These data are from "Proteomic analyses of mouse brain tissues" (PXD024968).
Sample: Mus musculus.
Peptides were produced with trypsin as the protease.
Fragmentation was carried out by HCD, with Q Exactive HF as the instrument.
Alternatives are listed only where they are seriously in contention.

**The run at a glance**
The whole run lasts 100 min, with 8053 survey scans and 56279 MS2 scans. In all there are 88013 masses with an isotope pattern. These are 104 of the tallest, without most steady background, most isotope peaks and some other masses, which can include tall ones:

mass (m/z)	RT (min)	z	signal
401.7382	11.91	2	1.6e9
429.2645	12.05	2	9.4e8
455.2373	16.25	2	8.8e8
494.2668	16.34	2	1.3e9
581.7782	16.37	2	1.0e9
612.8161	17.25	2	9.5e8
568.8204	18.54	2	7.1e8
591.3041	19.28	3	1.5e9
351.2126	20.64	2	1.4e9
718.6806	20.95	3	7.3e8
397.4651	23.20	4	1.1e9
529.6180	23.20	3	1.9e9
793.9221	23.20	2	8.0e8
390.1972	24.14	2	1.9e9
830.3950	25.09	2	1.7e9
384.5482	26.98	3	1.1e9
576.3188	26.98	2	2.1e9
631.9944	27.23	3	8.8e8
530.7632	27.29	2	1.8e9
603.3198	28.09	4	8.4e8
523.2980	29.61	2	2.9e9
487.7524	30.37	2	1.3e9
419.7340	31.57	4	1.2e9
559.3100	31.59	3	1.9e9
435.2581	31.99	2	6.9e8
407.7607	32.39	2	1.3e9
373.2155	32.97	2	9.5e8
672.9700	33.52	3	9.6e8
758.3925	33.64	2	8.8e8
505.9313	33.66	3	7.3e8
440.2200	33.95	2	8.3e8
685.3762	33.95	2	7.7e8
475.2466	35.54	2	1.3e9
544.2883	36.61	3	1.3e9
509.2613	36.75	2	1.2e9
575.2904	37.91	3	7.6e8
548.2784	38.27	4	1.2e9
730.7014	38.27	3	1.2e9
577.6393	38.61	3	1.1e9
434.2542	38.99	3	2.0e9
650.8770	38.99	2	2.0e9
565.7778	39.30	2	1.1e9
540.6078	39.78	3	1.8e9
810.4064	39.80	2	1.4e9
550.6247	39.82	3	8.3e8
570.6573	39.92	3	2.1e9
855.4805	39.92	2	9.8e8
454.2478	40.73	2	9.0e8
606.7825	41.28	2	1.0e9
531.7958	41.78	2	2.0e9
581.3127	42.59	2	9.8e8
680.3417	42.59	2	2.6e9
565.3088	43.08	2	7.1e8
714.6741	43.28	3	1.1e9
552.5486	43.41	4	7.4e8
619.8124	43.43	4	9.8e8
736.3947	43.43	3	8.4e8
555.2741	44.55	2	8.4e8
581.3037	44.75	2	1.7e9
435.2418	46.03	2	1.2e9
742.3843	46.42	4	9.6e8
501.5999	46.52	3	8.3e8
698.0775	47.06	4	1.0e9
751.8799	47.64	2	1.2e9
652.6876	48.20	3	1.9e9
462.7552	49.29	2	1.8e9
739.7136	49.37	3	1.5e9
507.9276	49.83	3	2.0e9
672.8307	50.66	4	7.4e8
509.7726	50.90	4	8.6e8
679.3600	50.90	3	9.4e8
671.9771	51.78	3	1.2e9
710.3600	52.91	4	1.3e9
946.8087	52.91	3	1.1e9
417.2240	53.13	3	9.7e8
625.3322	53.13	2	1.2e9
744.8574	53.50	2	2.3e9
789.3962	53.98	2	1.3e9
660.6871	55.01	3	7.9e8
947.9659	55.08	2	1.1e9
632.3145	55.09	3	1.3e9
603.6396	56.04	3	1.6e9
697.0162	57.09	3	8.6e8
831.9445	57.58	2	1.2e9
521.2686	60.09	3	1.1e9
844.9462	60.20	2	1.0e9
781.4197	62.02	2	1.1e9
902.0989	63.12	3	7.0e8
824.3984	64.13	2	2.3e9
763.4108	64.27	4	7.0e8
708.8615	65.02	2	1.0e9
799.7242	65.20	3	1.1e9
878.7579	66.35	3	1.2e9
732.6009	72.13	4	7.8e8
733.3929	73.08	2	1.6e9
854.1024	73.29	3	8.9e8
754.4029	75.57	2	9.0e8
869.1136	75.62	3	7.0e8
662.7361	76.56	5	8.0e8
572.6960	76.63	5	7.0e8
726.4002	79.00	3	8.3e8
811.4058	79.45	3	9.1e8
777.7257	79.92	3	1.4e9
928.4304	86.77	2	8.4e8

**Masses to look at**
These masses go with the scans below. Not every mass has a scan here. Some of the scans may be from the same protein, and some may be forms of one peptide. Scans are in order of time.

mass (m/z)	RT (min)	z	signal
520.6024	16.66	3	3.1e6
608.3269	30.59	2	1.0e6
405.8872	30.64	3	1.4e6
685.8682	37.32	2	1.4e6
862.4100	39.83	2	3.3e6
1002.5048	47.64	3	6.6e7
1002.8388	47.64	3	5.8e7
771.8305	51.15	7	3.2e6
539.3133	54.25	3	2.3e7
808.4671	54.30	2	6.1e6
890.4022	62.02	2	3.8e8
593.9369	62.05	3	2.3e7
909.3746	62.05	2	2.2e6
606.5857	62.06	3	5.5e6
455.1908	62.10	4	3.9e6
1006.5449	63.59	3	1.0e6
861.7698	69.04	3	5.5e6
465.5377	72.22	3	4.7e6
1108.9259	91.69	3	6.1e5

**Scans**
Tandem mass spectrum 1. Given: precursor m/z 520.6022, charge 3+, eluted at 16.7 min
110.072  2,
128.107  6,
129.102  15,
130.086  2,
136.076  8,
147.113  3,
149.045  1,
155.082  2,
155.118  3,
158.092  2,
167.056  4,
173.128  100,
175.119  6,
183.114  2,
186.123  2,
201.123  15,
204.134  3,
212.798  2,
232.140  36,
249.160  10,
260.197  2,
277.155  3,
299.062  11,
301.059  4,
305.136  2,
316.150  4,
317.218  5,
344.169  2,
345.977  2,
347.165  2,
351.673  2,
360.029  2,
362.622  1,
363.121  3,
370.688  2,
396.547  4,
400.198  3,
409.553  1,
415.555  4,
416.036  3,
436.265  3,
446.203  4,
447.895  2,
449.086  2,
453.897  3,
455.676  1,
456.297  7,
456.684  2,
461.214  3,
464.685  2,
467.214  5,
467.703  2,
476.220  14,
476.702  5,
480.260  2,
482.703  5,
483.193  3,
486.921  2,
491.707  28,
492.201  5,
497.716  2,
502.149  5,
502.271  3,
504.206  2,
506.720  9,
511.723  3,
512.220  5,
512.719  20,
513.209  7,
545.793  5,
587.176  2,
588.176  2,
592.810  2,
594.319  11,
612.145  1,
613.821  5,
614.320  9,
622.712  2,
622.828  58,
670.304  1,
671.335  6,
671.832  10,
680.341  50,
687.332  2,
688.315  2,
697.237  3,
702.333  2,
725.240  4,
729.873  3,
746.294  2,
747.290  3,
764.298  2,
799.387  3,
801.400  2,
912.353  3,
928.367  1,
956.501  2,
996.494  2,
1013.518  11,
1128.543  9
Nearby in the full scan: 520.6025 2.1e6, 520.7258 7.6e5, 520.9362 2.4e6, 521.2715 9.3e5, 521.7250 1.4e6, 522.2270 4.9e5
Candidates:
1. TVDGPSGKLW[Oxidation]RDGR, probability 75%
2. something else, probability 25%
Labelled peaks: y1+ at 175.119 | y2+ at 232.140 | y3+ at 347.165 | y8++ at 502.271 | y9++ at 545.793 | y10++ at 594.319 | y11++ at 622.828 | y11+++ at 415.555 | y12++ at 680.341 | y12+++ at 453.897 | y13++ at 729.873 | y13+++ at 486.921 | b2+ at 201.123 | b3+ at 316.150 | y1-NH3+ at 158.092 | y5-H2O+ at 687.332 | y5-NH3+ at 688.315 | y5-H2O++ at 344.169 | y6-NH3+ at 801.400 | y11-H2O++ at 613.821 | y11-NH3++ at 614.320 | y12-H2O++ at 671.335 | y12-NH3++ at 671.832 | b2-H2O+ at 183.114 | a2+ at 173.128 | internal-GP at 155.082 | internal-GK at 186.123

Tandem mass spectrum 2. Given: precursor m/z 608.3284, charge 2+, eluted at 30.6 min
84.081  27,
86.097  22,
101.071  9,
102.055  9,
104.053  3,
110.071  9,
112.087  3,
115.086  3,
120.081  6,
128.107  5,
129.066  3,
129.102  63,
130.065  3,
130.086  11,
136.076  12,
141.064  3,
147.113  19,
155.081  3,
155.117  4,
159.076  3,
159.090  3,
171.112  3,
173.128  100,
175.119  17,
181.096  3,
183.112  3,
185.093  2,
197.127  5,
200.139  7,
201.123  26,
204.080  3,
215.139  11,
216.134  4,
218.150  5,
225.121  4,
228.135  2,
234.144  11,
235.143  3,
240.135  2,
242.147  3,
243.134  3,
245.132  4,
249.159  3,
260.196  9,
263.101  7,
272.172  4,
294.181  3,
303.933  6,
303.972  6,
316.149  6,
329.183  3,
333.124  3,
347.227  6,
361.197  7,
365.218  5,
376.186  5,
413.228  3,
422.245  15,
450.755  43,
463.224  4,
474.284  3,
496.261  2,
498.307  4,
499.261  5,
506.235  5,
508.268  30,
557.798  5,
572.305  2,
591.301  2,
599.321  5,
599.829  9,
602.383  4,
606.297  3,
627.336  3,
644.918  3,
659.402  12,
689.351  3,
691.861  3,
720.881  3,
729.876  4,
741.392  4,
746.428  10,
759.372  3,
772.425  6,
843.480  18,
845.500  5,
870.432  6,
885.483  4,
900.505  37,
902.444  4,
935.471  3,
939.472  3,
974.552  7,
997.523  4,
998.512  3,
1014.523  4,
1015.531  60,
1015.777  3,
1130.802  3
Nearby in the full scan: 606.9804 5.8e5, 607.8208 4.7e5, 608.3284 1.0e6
Candidates:
1. TVDGPSGKLWR, probability 99%
Labelled peaks: y1+ at 175.119 | y2+ at 361.197 | y3+ at 474.284 | y4+ at 602.383 | y5+ at 659.402 | y6+ at 746.428 | y7+ at 843.480 | y7++ at 422.245 | y8+ at 900.505 | y8++ at 450.755 | y9+ at 1015.531 | y9++ at 508.268 | y10++ at 557.798 | b2+ at 201.123 | b3+ at 316.149 | y9-H2O+ at 997.523 | y9-NH3+ at 998.512 | y9-H2O++ at 499.261 | b2-H2O+ at 183.112 | a2+ at 173.128 | p-H2O++ at 599.321 | internal-GP at 155.081 | internal-PS at 185.093 | imm(K-NH3) at 84.081 | imm(L/I) at 86.097 | imm(R-NH3) at 112.087 | imm(W) at 159.090

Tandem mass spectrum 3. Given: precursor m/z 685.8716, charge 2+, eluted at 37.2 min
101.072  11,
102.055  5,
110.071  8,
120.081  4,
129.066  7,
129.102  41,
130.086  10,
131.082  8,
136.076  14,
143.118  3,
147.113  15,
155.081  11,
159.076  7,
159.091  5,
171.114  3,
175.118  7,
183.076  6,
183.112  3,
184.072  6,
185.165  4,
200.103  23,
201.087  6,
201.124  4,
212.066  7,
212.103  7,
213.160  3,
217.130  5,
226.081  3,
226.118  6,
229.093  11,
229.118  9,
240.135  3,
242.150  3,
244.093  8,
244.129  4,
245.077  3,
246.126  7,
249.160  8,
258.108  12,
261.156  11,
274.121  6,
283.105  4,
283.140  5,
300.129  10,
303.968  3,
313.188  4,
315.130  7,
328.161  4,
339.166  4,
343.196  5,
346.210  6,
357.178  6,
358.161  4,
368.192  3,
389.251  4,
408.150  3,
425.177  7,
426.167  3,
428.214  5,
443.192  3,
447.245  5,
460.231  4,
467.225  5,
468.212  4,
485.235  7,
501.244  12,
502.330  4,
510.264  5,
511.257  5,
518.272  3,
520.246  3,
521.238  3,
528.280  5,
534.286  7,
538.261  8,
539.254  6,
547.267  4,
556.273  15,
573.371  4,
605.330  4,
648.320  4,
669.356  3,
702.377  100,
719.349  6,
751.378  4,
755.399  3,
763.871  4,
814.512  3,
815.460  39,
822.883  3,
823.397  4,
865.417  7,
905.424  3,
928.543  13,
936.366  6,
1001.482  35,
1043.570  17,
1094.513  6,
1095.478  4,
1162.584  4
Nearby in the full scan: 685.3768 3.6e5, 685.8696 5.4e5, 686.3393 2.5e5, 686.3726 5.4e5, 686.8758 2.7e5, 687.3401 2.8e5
Candidates:
1. GAAQN[Deamidated]IIPASTGAAK, probability 99%
Labelled peaks: y1+ at 147.113 | y4+ at 346.210 | y6+ at 534.286 | y7+ at 605.330 | y8+ at 702.377 | y9+ at 815.460 | y10+ at 928.543 | y11+ at 1043.570 | b2+ at 129.066 | b3+ at 200.103 | b4+ at 328.161 | b5+ at 443.192 | b6+ at 556.273 | b7+ at 669.356 | y1-H2O+ at 129.102 | y1-NH3+ at 130.086 | y2-NH3+ at 201.124 | b5-H2O+ at 425.177 | b5-NH3+ at 426.167 | b6-H2O+ at 538.261 | a2+ at 101.072 | a6+ at 528.280 | internal-AQN[Deamidated] at 315.130 | internal-QN[Deamidated]I at 357.178 | internal-AQN[Deamidated]I at 428.214 | internal-PASTGA at 485.235

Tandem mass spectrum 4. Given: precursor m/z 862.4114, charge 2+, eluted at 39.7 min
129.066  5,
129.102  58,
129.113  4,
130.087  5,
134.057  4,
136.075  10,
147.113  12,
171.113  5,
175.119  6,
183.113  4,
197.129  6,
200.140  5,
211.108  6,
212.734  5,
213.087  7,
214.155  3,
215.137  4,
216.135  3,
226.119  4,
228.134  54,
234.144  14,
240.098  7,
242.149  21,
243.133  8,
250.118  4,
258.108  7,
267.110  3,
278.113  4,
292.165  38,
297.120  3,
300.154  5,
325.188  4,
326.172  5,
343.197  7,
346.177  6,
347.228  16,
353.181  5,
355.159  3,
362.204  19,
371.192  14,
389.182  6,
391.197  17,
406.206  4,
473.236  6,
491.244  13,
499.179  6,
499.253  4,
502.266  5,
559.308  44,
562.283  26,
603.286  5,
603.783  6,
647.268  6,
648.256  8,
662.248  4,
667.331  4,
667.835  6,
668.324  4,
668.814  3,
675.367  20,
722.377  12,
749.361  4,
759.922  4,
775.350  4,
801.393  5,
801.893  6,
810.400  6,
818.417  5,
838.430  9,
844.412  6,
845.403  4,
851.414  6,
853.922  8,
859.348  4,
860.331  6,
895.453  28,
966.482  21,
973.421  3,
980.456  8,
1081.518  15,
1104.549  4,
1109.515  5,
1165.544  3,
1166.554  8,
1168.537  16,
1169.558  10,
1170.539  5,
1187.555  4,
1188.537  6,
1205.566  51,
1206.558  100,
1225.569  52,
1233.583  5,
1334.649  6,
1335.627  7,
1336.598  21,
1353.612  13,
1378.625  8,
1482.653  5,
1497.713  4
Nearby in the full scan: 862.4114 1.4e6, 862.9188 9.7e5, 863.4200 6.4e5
Candidates:
1. AGLEQGSDAGYLAESQK, probability 98%
Labelled peaks: y1+ at 147.113 | y3+ at 362.204 | y4+ at 491.244 | y5+ at 562.283 | y6+ at 675.367 | y7+ at 838.430 | y8+ at 895.453 | y9+ at 966.482 | y10+ at 1081.518 | y11+ at 1168.537 | y12+ at 1225.569 | y13+ at 1353.612 | y14+ at 1482.653 | b2+ at 129.066 | b3+ at 242.149 | b4+ at 371.192 | b5+ at 499.253 | b13+ at 1233.583 | y1-H2O+ at 129.102 | y1-NH3+ at 130.087 | y4-H2O+ at 473.236 | y13-H2O+ at 1335.627 | y13-NH3+ at 1336.598 | b4-H2O+ at 353.181 | a3+ at 214.155 | a4+ at 343.197 | internal-GLE at 300.154 | imm(Y) at 136.075
Probable second peptide in the scan: LNYKPQEEYPDLSK [z=2] - b2+ at 228.134 | y2+ at 234.144 | y3+ at 347.228 | b3+ at 391.197 | y5+ at 559.308 | y6+ at 722.377 | y7+ at 851.414 | y8+ at 980.456 | b9+ at 1165.544 | y10+ at 1205.566

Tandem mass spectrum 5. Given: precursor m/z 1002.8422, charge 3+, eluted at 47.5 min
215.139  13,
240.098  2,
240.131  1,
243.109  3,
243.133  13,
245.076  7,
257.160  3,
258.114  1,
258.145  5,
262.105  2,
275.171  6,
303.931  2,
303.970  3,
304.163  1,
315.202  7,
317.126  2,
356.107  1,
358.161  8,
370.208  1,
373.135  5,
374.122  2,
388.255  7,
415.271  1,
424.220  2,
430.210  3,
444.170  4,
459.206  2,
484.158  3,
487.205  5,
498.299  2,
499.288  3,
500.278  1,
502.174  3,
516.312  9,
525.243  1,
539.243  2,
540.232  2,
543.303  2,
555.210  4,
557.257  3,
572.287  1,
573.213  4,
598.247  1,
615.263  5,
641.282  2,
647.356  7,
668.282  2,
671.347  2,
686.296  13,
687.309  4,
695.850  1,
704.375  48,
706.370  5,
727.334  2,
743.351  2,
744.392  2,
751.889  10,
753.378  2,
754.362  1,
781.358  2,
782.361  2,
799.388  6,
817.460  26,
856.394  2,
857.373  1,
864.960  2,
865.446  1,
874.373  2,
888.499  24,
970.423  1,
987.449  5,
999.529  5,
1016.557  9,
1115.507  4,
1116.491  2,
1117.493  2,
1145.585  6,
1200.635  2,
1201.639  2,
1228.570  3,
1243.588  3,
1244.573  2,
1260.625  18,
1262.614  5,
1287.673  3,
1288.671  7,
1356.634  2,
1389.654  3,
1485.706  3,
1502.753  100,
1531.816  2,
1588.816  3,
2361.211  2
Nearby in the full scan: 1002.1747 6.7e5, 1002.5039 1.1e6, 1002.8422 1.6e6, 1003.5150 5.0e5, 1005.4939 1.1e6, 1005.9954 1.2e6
Candidates: unknown

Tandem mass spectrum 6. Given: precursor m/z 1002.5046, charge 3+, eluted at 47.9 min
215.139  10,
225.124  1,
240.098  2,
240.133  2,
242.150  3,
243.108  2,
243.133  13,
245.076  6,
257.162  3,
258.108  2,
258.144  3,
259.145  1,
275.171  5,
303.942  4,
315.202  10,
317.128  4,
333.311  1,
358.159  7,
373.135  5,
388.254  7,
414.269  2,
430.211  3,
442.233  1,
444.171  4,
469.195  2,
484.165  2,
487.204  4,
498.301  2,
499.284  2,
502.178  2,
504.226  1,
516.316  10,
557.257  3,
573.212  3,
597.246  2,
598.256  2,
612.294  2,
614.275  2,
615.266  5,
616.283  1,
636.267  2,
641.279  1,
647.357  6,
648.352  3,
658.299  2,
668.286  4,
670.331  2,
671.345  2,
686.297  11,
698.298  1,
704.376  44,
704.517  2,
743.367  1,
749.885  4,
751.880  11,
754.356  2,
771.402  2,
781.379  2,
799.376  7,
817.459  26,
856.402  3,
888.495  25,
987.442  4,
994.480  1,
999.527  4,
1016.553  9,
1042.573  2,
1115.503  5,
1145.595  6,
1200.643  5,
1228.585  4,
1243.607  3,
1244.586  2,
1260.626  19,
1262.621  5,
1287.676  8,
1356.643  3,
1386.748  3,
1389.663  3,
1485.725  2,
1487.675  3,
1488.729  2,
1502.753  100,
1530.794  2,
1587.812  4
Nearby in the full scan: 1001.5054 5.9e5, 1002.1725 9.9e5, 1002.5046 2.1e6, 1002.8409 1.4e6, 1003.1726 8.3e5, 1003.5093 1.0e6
Candidates: unknown

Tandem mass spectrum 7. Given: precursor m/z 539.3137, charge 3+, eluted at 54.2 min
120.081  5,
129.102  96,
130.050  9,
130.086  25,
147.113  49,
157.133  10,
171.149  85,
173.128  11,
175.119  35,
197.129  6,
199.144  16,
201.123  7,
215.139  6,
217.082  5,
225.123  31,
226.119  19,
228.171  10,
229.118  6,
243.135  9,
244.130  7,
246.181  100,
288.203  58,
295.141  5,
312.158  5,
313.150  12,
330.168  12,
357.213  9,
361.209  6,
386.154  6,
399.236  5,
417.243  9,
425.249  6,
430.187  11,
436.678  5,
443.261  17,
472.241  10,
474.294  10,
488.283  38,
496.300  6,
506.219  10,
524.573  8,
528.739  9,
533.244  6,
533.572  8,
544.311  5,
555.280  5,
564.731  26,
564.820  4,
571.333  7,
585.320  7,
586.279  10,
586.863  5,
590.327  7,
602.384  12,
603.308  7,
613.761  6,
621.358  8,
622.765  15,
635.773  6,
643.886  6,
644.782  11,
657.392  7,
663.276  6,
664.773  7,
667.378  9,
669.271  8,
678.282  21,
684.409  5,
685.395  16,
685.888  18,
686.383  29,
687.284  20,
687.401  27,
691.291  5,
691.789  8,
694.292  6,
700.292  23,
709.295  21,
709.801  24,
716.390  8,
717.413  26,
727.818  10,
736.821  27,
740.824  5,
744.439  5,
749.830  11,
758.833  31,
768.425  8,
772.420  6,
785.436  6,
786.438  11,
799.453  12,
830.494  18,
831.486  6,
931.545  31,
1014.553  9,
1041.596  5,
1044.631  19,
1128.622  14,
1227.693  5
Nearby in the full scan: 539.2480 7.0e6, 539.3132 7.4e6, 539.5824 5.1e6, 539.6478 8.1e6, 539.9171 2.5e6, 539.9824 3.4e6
Candidates:
1. [Acetyl]-SLSNKLTLDKLDVK, probability 99%
Labelled peaks: y1+ at 147.113 | y2+ at 246.181 | y3+ at 361.209 | y4+ at 474.294 | y5+ at 602.384 | y6+ at 717.413 | y7+ at 830.494 | y8+ at 931.545 | y9+ at 1044.631 | y10++ at 586.863 | y11++ at 643.886 | y12++ at 687.401 | y13+++ at 496.300 | b1+ at 130.050 | b2+ at 243.135 | b3+ at 330.168 | b6+ at 685.395 | b7+ at 786.438 | b9+ at 1014.553 | b12++ at 685.888 | y1-H2O+ at 129.102 | y1-NH3+ at 130.086 | y2-H2O+ at 228.171 | b2-H2O+ at 225.123 | b3-H2O+ at 312.158 | b5-NH3+ at 555.280 | b6-H2O+ at 667.378 | b7-H2O+ at 768.425 | a2+ at 215.139 | a6+ at 657.392 | internal-LDK at 357.213 | internal-LSNK at 443.261 | internal-DKLD at 472.241

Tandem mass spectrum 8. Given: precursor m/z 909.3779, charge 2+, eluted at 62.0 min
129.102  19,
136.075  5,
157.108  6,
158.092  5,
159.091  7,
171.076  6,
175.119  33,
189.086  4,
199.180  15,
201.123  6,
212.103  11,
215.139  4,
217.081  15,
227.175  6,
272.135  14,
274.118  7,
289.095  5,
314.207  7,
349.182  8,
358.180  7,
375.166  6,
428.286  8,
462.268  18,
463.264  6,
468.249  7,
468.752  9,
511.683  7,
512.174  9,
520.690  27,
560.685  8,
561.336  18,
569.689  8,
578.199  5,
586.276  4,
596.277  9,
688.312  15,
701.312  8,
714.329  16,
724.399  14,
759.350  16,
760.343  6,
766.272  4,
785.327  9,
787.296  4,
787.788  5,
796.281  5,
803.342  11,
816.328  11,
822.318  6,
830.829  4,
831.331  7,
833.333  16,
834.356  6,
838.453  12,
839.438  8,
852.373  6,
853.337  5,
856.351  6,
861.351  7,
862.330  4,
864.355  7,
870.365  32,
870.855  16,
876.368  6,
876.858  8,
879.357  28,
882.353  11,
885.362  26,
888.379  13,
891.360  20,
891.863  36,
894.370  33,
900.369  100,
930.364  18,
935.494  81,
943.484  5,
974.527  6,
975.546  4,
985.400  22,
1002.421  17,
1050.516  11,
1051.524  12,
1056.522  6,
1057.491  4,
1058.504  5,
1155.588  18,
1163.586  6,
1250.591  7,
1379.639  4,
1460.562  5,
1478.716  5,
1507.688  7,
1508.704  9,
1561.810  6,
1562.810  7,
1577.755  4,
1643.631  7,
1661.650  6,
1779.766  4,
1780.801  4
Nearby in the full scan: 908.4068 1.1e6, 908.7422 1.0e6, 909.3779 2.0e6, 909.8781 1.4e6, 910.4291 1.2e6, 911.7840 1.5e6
Candidates:
1. LISWYDNEYGYSNR with a potassium ion in place of a proton (+37.956 Da); the site is not settled, probability 90%
Labelled peaks: y1+ at 175.119 | y5+ at 596.277 | y6+ at 759.350 | y7+ at 888.379 | y8+ at 1002.421 | y9++ at 578.199 | y12++ at 796.281 | b2+ at 227.175 | b3+ at 314.207 | b6+ at 816.328 | b7+ at 930.364 | b13+ at 1643.631 | y1-H2O+ at 157.108 | y1-NH3+ at 158.092 | y2-NH3+ at 272.135 | y3-H2O+ at 358.180 | y7-H2O+ at 870.365 | y8-NH3+ at 985.400 | y9-NH3++ at 569.689 | y12-H2O++ at 787.296 | y12-NH3++ at 787.788 | a2+ at 199.180 | p-H2O++ at 900.369 | imm(Y) at 136.075 | imm(W) at 159.091

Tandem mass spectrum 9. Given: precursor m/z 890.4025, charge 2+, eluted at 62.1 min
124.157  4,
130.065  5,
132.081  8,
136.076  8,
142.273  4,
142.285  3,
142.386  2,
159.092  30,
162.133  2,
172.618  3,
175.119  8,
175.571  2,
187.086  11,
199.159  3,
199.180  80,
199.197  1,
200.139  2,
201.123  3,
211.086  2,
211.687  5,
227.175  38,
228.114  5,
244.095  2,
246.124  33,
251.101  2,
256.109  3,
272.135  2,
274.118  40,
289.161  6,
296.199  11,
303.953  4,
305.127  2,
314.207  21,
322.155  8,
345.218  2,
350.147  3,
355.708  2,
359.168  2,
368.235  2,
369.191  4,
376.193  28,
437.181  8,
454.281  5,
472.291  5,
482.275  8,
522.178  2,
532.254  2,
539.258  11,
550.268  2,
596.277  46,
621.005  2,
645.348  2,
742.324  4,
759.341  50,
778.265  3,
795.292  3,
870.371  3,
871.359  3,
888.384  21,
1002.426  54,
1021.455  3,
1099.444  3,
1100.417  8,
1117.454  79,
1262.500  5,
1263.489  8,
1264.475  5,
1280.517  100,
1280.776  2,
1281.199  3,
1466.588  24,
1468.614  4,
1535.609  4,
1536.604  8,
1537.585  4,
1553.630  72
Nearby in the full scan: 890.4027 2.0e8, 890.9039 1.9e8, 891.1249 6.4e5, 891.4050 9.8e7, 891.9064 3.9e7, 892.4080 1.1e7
Compared with scan 8, the neutral mass is about 37.95 Da lighter. Recurring here: that scan's b2+, b3+, y1+, y5+, y6+, y7+ and y8+.
Candidates:
1. LISWYDNEYGYSNR, probability 99%
Labelled peaks: y1+ at 175.119 | y2+ at 289.161 | y3+ at 376.193 | y4+ at 539.258 | y5+ at 596.277 | y6+ at 759.341 | y7+ at 888.384 | y8+ at 1002.426 | y9+ at 1117.454 | y10+ at 1280.517 | y11+ at 1466.588 | y12+ at 1553.630 | b2+ at 227.175 | b3+ at 314.207 | b8+ at 1021.455 | y2-NH3+ at 272.135 | y3-NH3+ at 359.168 | y7-H2O+ at 870.371 | y7-NH3+ at 871.359 | y9-H2O+ at 1099.444 | y9-NH3+ at 1100.417 | y10-H2O+ at 1262.500 | y10-NH3+ at 1263.489 | y12-H2O+ at 1535.609 | y12-NH3+ at 1536.604 | b3-H2O+ at 296.199 | b4-H2O+ at 482.275 | a2+ at 199.180 | internal-IS at 201.123 | internal-NE at 244.095 | internal-SW-CO at 246.124 | internal-YS at 251.101 | internal-SW-H2O at 256.109 | internal-SW at 274.118 | internal-WY-CO at 322.155 | internal-WY at 350.147 | internal-SWY at 437.181 | internal-YDNE at 522.178 | internal-ISWY at 550.268 | imm(Y) at 136.076 | imm(W) at 159.092

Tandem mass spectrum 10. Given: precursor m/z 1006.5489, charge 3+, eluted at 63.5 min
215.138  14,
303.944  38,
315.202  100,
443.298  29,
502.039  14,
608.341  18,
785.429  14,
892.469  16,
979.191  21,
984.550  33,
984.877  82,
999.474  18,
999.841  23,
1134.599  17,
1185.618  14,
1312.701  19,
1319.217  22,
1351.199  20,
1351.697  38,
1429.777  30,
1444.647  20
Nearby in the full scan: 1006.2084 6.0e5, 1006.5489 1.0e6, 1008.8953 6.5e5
Candidates:
1. LTGM[Oxidation]AFRVPTPNVSVVDLTC[Carbamidomethyl]RLEKPAK isolated at M+2, probability 60%
2. something else, probability 40%
Labelled peaks: y3+ at 315.202 | y4+ at 443.298 | y10++ at 608.341 | y12+ at 1429.777 | b2+ at 215.138 | b8+ at 892.469 | b24++ at 1351.199 | y11-H2O+ at 1312.701 | b24++ M+1 at 1351.697

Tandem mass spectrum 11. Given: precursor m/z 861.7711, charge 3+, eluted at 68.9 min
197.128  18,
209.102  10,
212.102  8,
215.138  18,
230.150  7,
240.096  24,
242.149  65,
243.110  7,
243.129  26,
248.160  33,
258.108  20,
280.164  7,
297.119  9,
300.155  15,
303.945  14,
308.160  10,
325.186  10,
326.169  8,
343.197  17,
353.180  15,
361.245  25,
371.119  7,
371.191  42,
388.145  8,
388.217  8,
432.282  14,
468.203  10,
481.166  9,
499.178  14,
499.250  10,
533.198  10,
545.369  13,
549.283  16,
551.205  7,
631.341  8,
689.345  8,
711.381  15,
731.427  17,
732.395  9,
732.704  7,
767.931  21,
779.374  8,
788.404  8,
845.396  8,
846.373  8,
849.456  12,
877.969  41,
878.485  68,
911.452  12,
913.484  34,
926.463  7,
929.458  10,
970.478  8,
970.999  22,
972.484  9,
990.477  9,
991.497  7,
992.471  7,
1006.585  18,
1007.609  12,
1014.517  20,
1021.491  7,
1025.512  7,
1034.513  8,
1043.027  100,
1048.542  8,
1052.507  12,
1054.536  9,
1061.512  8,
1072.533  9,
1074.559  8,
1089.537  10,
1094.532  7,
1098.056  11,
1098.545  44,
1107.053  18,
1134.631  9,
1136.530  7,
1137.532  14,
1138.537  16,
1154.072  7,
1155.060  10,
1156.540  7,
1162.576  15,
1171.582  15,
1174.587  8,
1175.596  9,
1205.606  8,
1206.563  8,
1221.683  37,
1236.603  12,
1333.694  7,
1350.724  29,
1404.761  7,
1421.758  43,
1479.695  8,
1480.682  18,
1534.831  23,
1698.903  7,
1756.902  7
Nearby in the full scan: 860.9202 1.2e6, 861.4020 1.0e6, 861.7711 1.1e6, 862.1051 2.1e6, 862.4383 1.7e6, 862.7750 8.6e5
Relative to scan 4, the neutral mass is about 859.48 Da heavier. Shared peaks include scan 4's b3+, b4+ and b5+. Moved by the same mass: scan 4's y1+ to 1006.585 (y9+ here), y3+ to 1221.683 (y11+ here), y4+ to 1350.724 (y12+ here), y5+ to 1421.758 (y13+ here), y6+ to 1534.831 (y14+ here).
Candidates:
1. AGLEQGSDAGYLAESQKFGELALTK, probability 99%
Labelled peaks: y2+ at 248.160 | y3+ at 361.245 | y4+ at 432.282 | y5+ at 545.369 | y7+ at 731.427 | y8+ at 878.485 | y9+ at 1006.585 | y10+ at 1134.631 | y11+ at 1221.683 | y12+ at 1350.724 | y13+ at 1421.758 | y13++ at 711.381 | y14+ at 1534.831 | y14++ at 767.931 | y15++ at 849.456 | y16++ at 877.969 | y17++ at 913.484 | y18++ at 970.999 | y19++ at 1014.517 | y20++ at 1043.027 | y21++ at 1107.053 | y22++ at 1171.582 | b3+ at 242.149 | b4+ at 371.191 | b5+ at 499.250 | y2-H2O+ at 230.150 | y12-NH3+ at 1333.694 | y20-NH3++ at 1034.513 | y21-H2O++ at 1098.056 | y21-NH3++ at 1098.545 | y22-H2O++ at 1162.576 | b4-H2O+ at 353.180 | a4+ at 343.197 | internal-LT-H2O at 197.128 | internal-LT at 215.138 | internal-EQ-H2O at 240.096 | internal-EQ at 258.108 | internal-GLE at 300.155 | internal-QGSD at 388.145

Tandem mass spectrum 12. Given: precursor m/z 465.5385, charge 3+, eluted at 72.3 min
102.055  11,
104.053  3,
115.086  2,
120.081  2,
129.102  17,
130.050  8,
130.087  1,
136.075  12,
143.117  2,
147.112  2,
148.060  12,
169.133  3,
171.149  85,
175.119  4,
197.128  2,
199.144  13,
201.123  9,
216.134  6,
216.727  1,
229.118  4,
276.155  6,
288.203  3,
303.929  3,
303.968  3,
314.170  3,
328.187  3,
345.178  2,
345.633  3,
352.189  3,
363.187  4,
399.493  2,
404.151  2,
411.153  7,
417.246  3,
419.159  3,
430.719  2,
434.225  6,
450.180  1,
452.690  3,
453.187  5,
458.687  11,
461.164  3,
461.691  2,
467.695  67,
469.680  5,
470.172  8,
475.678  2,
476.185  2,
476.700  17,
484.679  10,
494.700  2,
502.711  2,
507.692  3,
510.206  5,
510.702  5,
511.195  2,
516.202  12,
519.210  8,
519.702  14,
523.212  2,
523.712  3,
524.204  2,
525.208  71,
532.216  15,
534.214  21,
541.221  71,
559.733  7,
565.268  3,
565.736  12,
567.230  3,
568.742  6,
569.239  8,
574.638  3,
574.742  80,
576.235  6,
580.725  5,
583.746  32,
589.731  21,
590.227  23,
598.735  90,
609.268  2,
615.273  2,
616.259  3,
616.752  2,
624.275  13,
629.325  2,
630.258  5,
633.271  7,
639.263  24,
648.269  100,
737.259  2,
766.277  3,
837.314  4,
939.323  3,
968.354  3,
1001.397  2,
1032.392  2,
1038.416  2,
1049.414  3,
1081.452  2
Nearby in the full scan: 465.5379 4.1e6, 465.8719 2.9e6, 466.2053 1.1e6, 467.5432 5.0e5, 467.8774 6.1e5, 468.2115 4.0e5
Candidates: not identified

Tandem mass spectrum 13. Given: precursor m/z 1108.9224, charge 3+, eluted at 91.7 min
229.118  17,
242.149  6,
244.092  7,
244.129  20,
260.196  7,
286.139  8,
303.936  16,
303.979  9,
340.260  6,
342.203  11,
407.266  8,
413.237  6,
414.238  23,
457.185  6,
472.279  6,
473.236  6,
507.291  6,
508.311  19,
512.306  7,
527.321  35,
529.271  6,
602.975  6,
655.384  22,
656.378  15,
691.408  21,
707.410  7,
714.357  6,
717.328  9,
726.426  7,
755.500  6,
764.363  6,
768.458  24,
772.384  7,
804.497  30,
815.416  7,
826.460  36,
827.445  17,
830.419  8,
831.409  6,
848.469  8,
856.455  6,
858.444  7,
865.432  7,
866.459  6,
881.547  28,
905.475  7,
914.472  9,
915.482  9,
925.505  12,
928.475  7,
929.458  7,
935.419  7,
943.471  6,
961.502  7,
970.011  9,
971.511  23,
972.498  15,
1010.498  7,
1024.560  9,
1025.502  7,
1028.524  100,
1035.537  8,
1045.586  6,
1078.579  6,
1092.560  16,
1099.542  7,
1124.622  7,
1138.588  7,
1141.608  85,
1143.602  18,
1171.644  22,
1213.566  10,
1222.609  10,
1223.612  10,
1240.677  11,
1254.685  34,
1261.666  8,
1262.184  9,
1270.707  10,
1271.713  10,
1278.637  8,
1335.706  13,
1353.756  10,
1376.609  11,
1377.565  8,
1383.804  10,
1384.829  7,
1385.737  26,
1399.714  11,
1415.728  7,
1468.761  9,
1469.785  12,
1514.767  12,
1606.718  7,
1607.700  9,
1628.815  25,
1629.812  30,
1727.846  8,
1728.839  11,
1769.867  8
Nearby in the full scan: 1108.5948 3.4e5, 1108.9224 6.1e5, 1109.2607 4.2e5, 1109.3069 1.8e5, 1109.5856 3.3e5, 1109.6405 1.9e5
Candidates:
1. VADKIQLINNMLDKVNEMIIGGGMAFTFLK isolated at M+1, probability 65%
2. VADKIQLINNMLDKVN[Deamidated]EMIIGGGMAFTFLK, probability 20%
A deamidated peptide is hard to tell from a heavier isotope of the unmodified one.
Labelled peaks (best match): y2+ at 260.196 | y3+ at 407.266 | y4+ at 508.311 | y6+ at 726.426 | y8+ at 914.472 | y9+ at 971.511 | y10+ at 1028.524 | y11+ at 1141.608 | y12+ at 1254.685 | y13+ at 1385.737 | y14+ at 1514.767 | y15+ at 1628.815 | y23++ at 1278.637 | b3+ at 286.139 | b4+ at 414.238 | b5+ at 527.321 | b6+ at 655.384 | b7+ at 768.458 | b8+ at 881.547 | b11+ at 1240.677 | b12+ at 1353.756 | b13+ at 1468.761 | b15++ at 848.469 | b17++ at 970.011 | b18++ at 1035.537 | y10-H2O+ at 1010.498 | y20-NH3++ at 1099.542 | b17-NH3++ at 961.502 | b26-H2O++ at 1399.714 | internal-LD at 229.118 | internal-IQ at 242.149 | internal-NE at 244.092 | internal-DK at 244.129 | y8+ M+1 at 915.482 | y15+ M+1 at 1629.812

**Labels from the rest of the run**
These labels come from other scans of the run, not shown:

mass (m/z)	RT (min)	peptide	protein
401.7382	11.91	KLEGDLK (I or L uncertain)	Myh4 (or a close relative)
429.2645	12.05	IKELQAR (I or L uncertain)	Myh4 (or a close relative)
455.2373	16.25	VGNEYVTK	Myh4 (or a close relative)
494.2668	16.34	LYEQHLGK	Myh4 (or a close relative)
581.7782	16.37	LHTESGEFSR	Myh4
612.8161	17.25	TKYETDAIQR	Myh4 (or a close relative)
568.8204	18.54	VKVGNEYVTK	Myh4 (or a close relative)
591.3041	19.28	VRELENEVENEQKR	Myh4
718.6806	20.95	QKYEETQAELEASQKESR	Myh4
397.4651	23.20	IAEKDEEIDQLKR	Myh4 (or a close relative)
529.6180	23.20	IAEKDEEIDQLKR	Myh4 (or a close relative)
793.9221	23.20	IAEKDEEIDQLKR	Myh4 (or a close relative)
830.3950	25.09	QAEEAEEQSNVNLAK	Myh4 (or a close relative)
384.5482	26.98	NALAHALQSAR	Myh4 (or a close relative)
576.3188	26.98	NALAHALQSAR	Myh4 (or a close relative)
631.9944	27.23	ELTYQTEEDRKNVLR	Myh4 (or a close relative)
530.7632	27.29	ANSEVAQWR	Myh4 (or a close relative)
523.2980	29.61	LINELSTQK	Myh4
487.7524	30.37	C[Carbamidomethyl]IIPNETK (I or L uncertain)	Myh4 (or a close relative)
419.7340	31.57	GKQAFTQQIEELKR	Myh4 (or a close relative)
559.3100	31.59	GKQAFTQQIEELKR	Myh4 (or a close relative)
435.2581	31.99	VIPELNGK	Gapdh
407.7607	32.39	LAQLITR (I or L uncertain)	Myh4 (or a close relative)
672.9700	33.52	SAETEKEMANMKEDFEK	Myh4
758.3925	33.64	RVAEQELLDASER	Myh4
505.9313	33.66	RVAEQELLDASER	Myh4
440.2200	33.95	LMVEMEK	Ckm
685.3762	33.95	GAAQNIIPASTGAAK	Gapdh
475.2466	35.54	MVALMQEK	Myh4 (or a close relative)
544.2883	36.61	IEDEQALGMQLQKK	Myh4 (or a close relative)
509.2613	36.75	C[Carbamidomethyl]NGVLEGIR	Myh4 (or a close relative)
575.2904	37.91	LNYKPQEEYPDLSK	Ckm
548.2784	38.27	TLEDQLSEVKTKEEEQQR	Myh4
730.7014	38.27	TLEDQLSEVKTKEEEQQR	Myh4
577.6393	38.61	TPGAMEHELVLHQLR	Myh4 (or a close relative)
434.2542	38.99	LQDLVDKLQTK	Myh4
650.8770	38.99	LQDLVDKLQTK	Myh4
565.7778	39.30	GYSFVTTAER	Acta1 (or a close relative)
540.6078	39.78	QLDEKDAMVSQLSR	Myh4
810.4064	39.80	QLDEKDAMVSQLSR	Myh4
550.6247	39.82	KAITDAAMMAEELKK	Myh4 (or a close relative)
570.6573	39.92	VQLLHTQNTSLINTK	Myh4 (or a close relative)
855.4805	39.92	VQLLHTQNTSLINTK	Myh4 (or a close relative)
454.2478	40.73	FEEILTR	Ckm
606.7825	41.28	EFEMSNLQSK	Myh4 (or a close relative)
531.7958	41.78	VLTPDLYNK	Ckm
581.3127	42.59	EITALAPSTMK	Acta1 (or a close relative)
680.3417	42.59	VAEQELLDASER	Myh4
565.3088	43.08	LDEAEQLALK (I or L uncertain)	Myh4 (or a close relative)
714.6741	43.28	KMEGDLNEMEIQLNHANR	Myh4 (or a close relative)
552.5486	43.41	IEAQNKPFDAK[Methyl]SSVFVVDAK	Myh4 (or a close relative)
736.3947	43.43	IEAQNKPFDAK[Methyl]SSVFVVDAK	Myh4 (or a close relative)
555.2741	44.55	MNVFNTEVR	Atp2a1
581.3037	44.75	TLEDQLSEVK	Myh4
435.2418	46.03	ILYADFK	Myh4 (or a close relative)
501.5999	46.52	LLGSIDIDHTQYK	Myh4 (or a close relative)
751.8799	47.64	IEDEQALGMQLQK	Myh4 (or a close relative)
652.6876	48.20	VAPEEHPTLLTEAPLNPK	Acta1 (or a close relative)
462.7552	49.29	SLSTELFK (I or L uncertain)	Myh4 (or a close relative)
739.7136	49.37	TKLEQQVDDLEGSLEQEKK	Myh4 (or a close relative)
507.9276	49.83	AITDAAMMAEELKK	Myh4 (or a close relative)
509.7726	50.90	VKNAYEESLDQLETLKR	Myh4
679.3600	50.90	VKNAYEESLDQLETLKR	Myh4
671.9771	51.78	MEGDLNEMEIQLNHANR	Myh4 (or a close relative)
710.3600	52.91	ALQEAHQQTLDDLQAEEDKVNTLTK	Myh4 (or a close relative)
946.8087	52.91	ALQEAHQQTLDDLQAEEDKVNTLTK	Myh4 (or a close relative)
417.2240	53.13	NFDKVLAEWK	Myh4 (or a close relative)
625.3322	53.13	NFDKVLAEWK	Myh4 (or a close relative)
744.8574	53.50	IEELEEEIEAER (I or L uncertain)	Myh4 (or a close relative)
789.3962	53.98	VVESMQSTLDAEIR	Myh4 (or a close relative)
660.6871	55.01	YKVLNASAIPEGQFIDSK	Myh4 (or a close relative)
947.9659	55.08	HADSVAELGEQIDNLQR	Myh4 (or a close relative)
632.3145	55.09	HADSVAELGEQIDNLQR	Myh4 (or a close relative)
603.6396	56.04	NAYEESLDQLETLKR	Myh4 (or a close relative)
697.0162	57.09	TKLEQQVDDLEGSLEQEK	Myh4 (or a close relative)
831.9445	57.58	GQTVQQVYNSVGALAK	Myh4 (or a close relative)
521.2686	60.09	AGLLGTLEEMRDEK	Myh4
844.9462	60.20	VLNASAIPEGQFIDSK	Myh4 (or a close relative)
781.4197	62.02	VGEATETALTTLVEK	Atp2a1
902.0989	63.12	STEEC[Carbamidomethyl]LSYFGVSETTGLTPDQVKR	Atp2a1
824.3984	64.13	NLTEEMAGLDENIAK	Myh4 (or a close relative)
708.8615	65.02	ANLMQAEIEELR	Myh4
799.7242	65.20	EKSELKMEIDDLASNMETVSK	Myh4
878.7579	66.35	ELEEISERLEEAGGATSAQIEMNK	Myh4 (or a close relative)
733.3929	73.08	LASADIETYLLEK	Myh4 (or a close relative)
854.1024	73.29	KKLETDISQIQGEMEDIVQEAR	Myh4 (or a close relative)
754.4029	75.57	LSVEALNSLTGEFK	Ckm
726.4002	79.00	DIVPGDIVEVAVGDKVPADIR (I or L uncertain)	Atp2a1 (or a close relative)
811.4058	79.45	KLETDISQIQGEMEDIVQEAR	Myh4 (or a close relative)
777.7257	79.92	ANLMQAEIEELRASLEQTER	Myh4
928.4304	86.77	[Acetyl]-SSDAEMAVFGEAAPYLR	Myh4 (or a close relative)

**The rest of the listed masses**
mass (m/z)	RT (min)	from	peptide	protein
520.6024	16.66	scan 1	TVDGPSGKLW[Oxidation]RDGR (uncertain)	Gapdh, if the peptide is right
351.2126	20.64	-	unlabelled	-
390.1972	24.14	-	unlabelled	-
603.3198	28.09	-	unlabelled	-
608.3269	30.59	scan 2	TVDGPSGKLWR	Gapdh
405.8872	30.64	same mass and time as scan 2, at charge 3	TVDGPSGKLWR	Gapdh
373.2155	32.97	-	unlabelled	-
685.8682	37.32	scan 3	GAAQN[Deamidated]IIPASTGAAK	Gapdh
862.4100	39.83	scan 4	AGLEQGSDAGYLAESQK	Hadha
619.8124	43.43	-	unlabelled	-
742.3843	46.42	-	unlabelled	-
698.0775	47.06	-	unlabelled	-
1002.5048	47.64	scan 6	unlabelled	-
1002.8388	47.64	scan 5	unlabelled	-
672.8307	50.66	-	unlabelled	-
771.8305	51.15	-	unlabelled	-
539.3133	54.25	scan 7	[Acetyl]-SLSNKLTLDKLDVK	Pgk1
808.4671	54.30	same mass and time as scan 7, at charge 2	[Acetyl]-SLSNKLTLDKLDVK	Pgk1
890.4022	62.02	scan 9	LISWYDNEYGYSNR	Gapdh
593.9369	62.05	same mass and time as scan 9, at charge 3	LISWYDNEYGYSNR	Gapdh
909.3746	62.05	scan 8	LISWYDNEYGYSNR plus a potassium ion in place of a proton (+37.956 Da), site not determined	Gapdh
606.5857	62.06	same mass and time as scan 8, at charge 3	LISWYDNEYGYSNR, carrying a potassium ion in place of a proton (+37.956 Da) at an undetermined site	Gapdh
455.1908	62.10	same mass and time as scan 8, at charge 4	LISWYDNEYGYSNR, carrying a potassium ion in place of a proton (+37.956 Da) at an undetermined site	Gapdh
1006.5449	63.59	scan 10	LTGM[Oxidation]AFRVPTPNVSVVDLTC[Carbamidomethyl]RLEKPAK isolated at M+2 (uncertain)	Gapdh, if the peptide is right
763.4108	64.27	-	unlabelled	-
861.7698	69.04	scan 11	AGLEQGSDAGYLAESQKFGELALTK	Hadha
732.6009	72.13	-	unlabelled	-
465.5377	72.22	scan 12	unlabelled	-
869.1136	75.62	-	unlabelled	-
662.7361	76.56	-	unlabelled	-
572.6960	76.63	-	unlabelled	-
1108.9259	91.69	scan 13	VADKIQLINNMLDKVNEMIIGGGMAFTFLK isolated at M+1 (uncertain)	Pgk1

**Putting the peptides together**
- Scans 2, 3, 8 and 9: 3 peptides of Glyceraldehyde-3-phosphate dehydrogenase (Gapdh, P16858). These scans cover residues 185-195, 199-213 and 308-321 of its 333 residues. Scans 1 and 10 may belong here too.
- Scans 4 and 11: 2 peptides of Trifunctional enzyme subunit alpha, mitochondrial (Hadha, Q8BMS1). These scans cover residues 310-334 of its 763 residues.
- Scans 7 and 13: 2 peptides of Phosphoglycerate kinase 1 (Pgk1, P09411). These scans cover residues 2-15 and 217-246 of its 417 residues.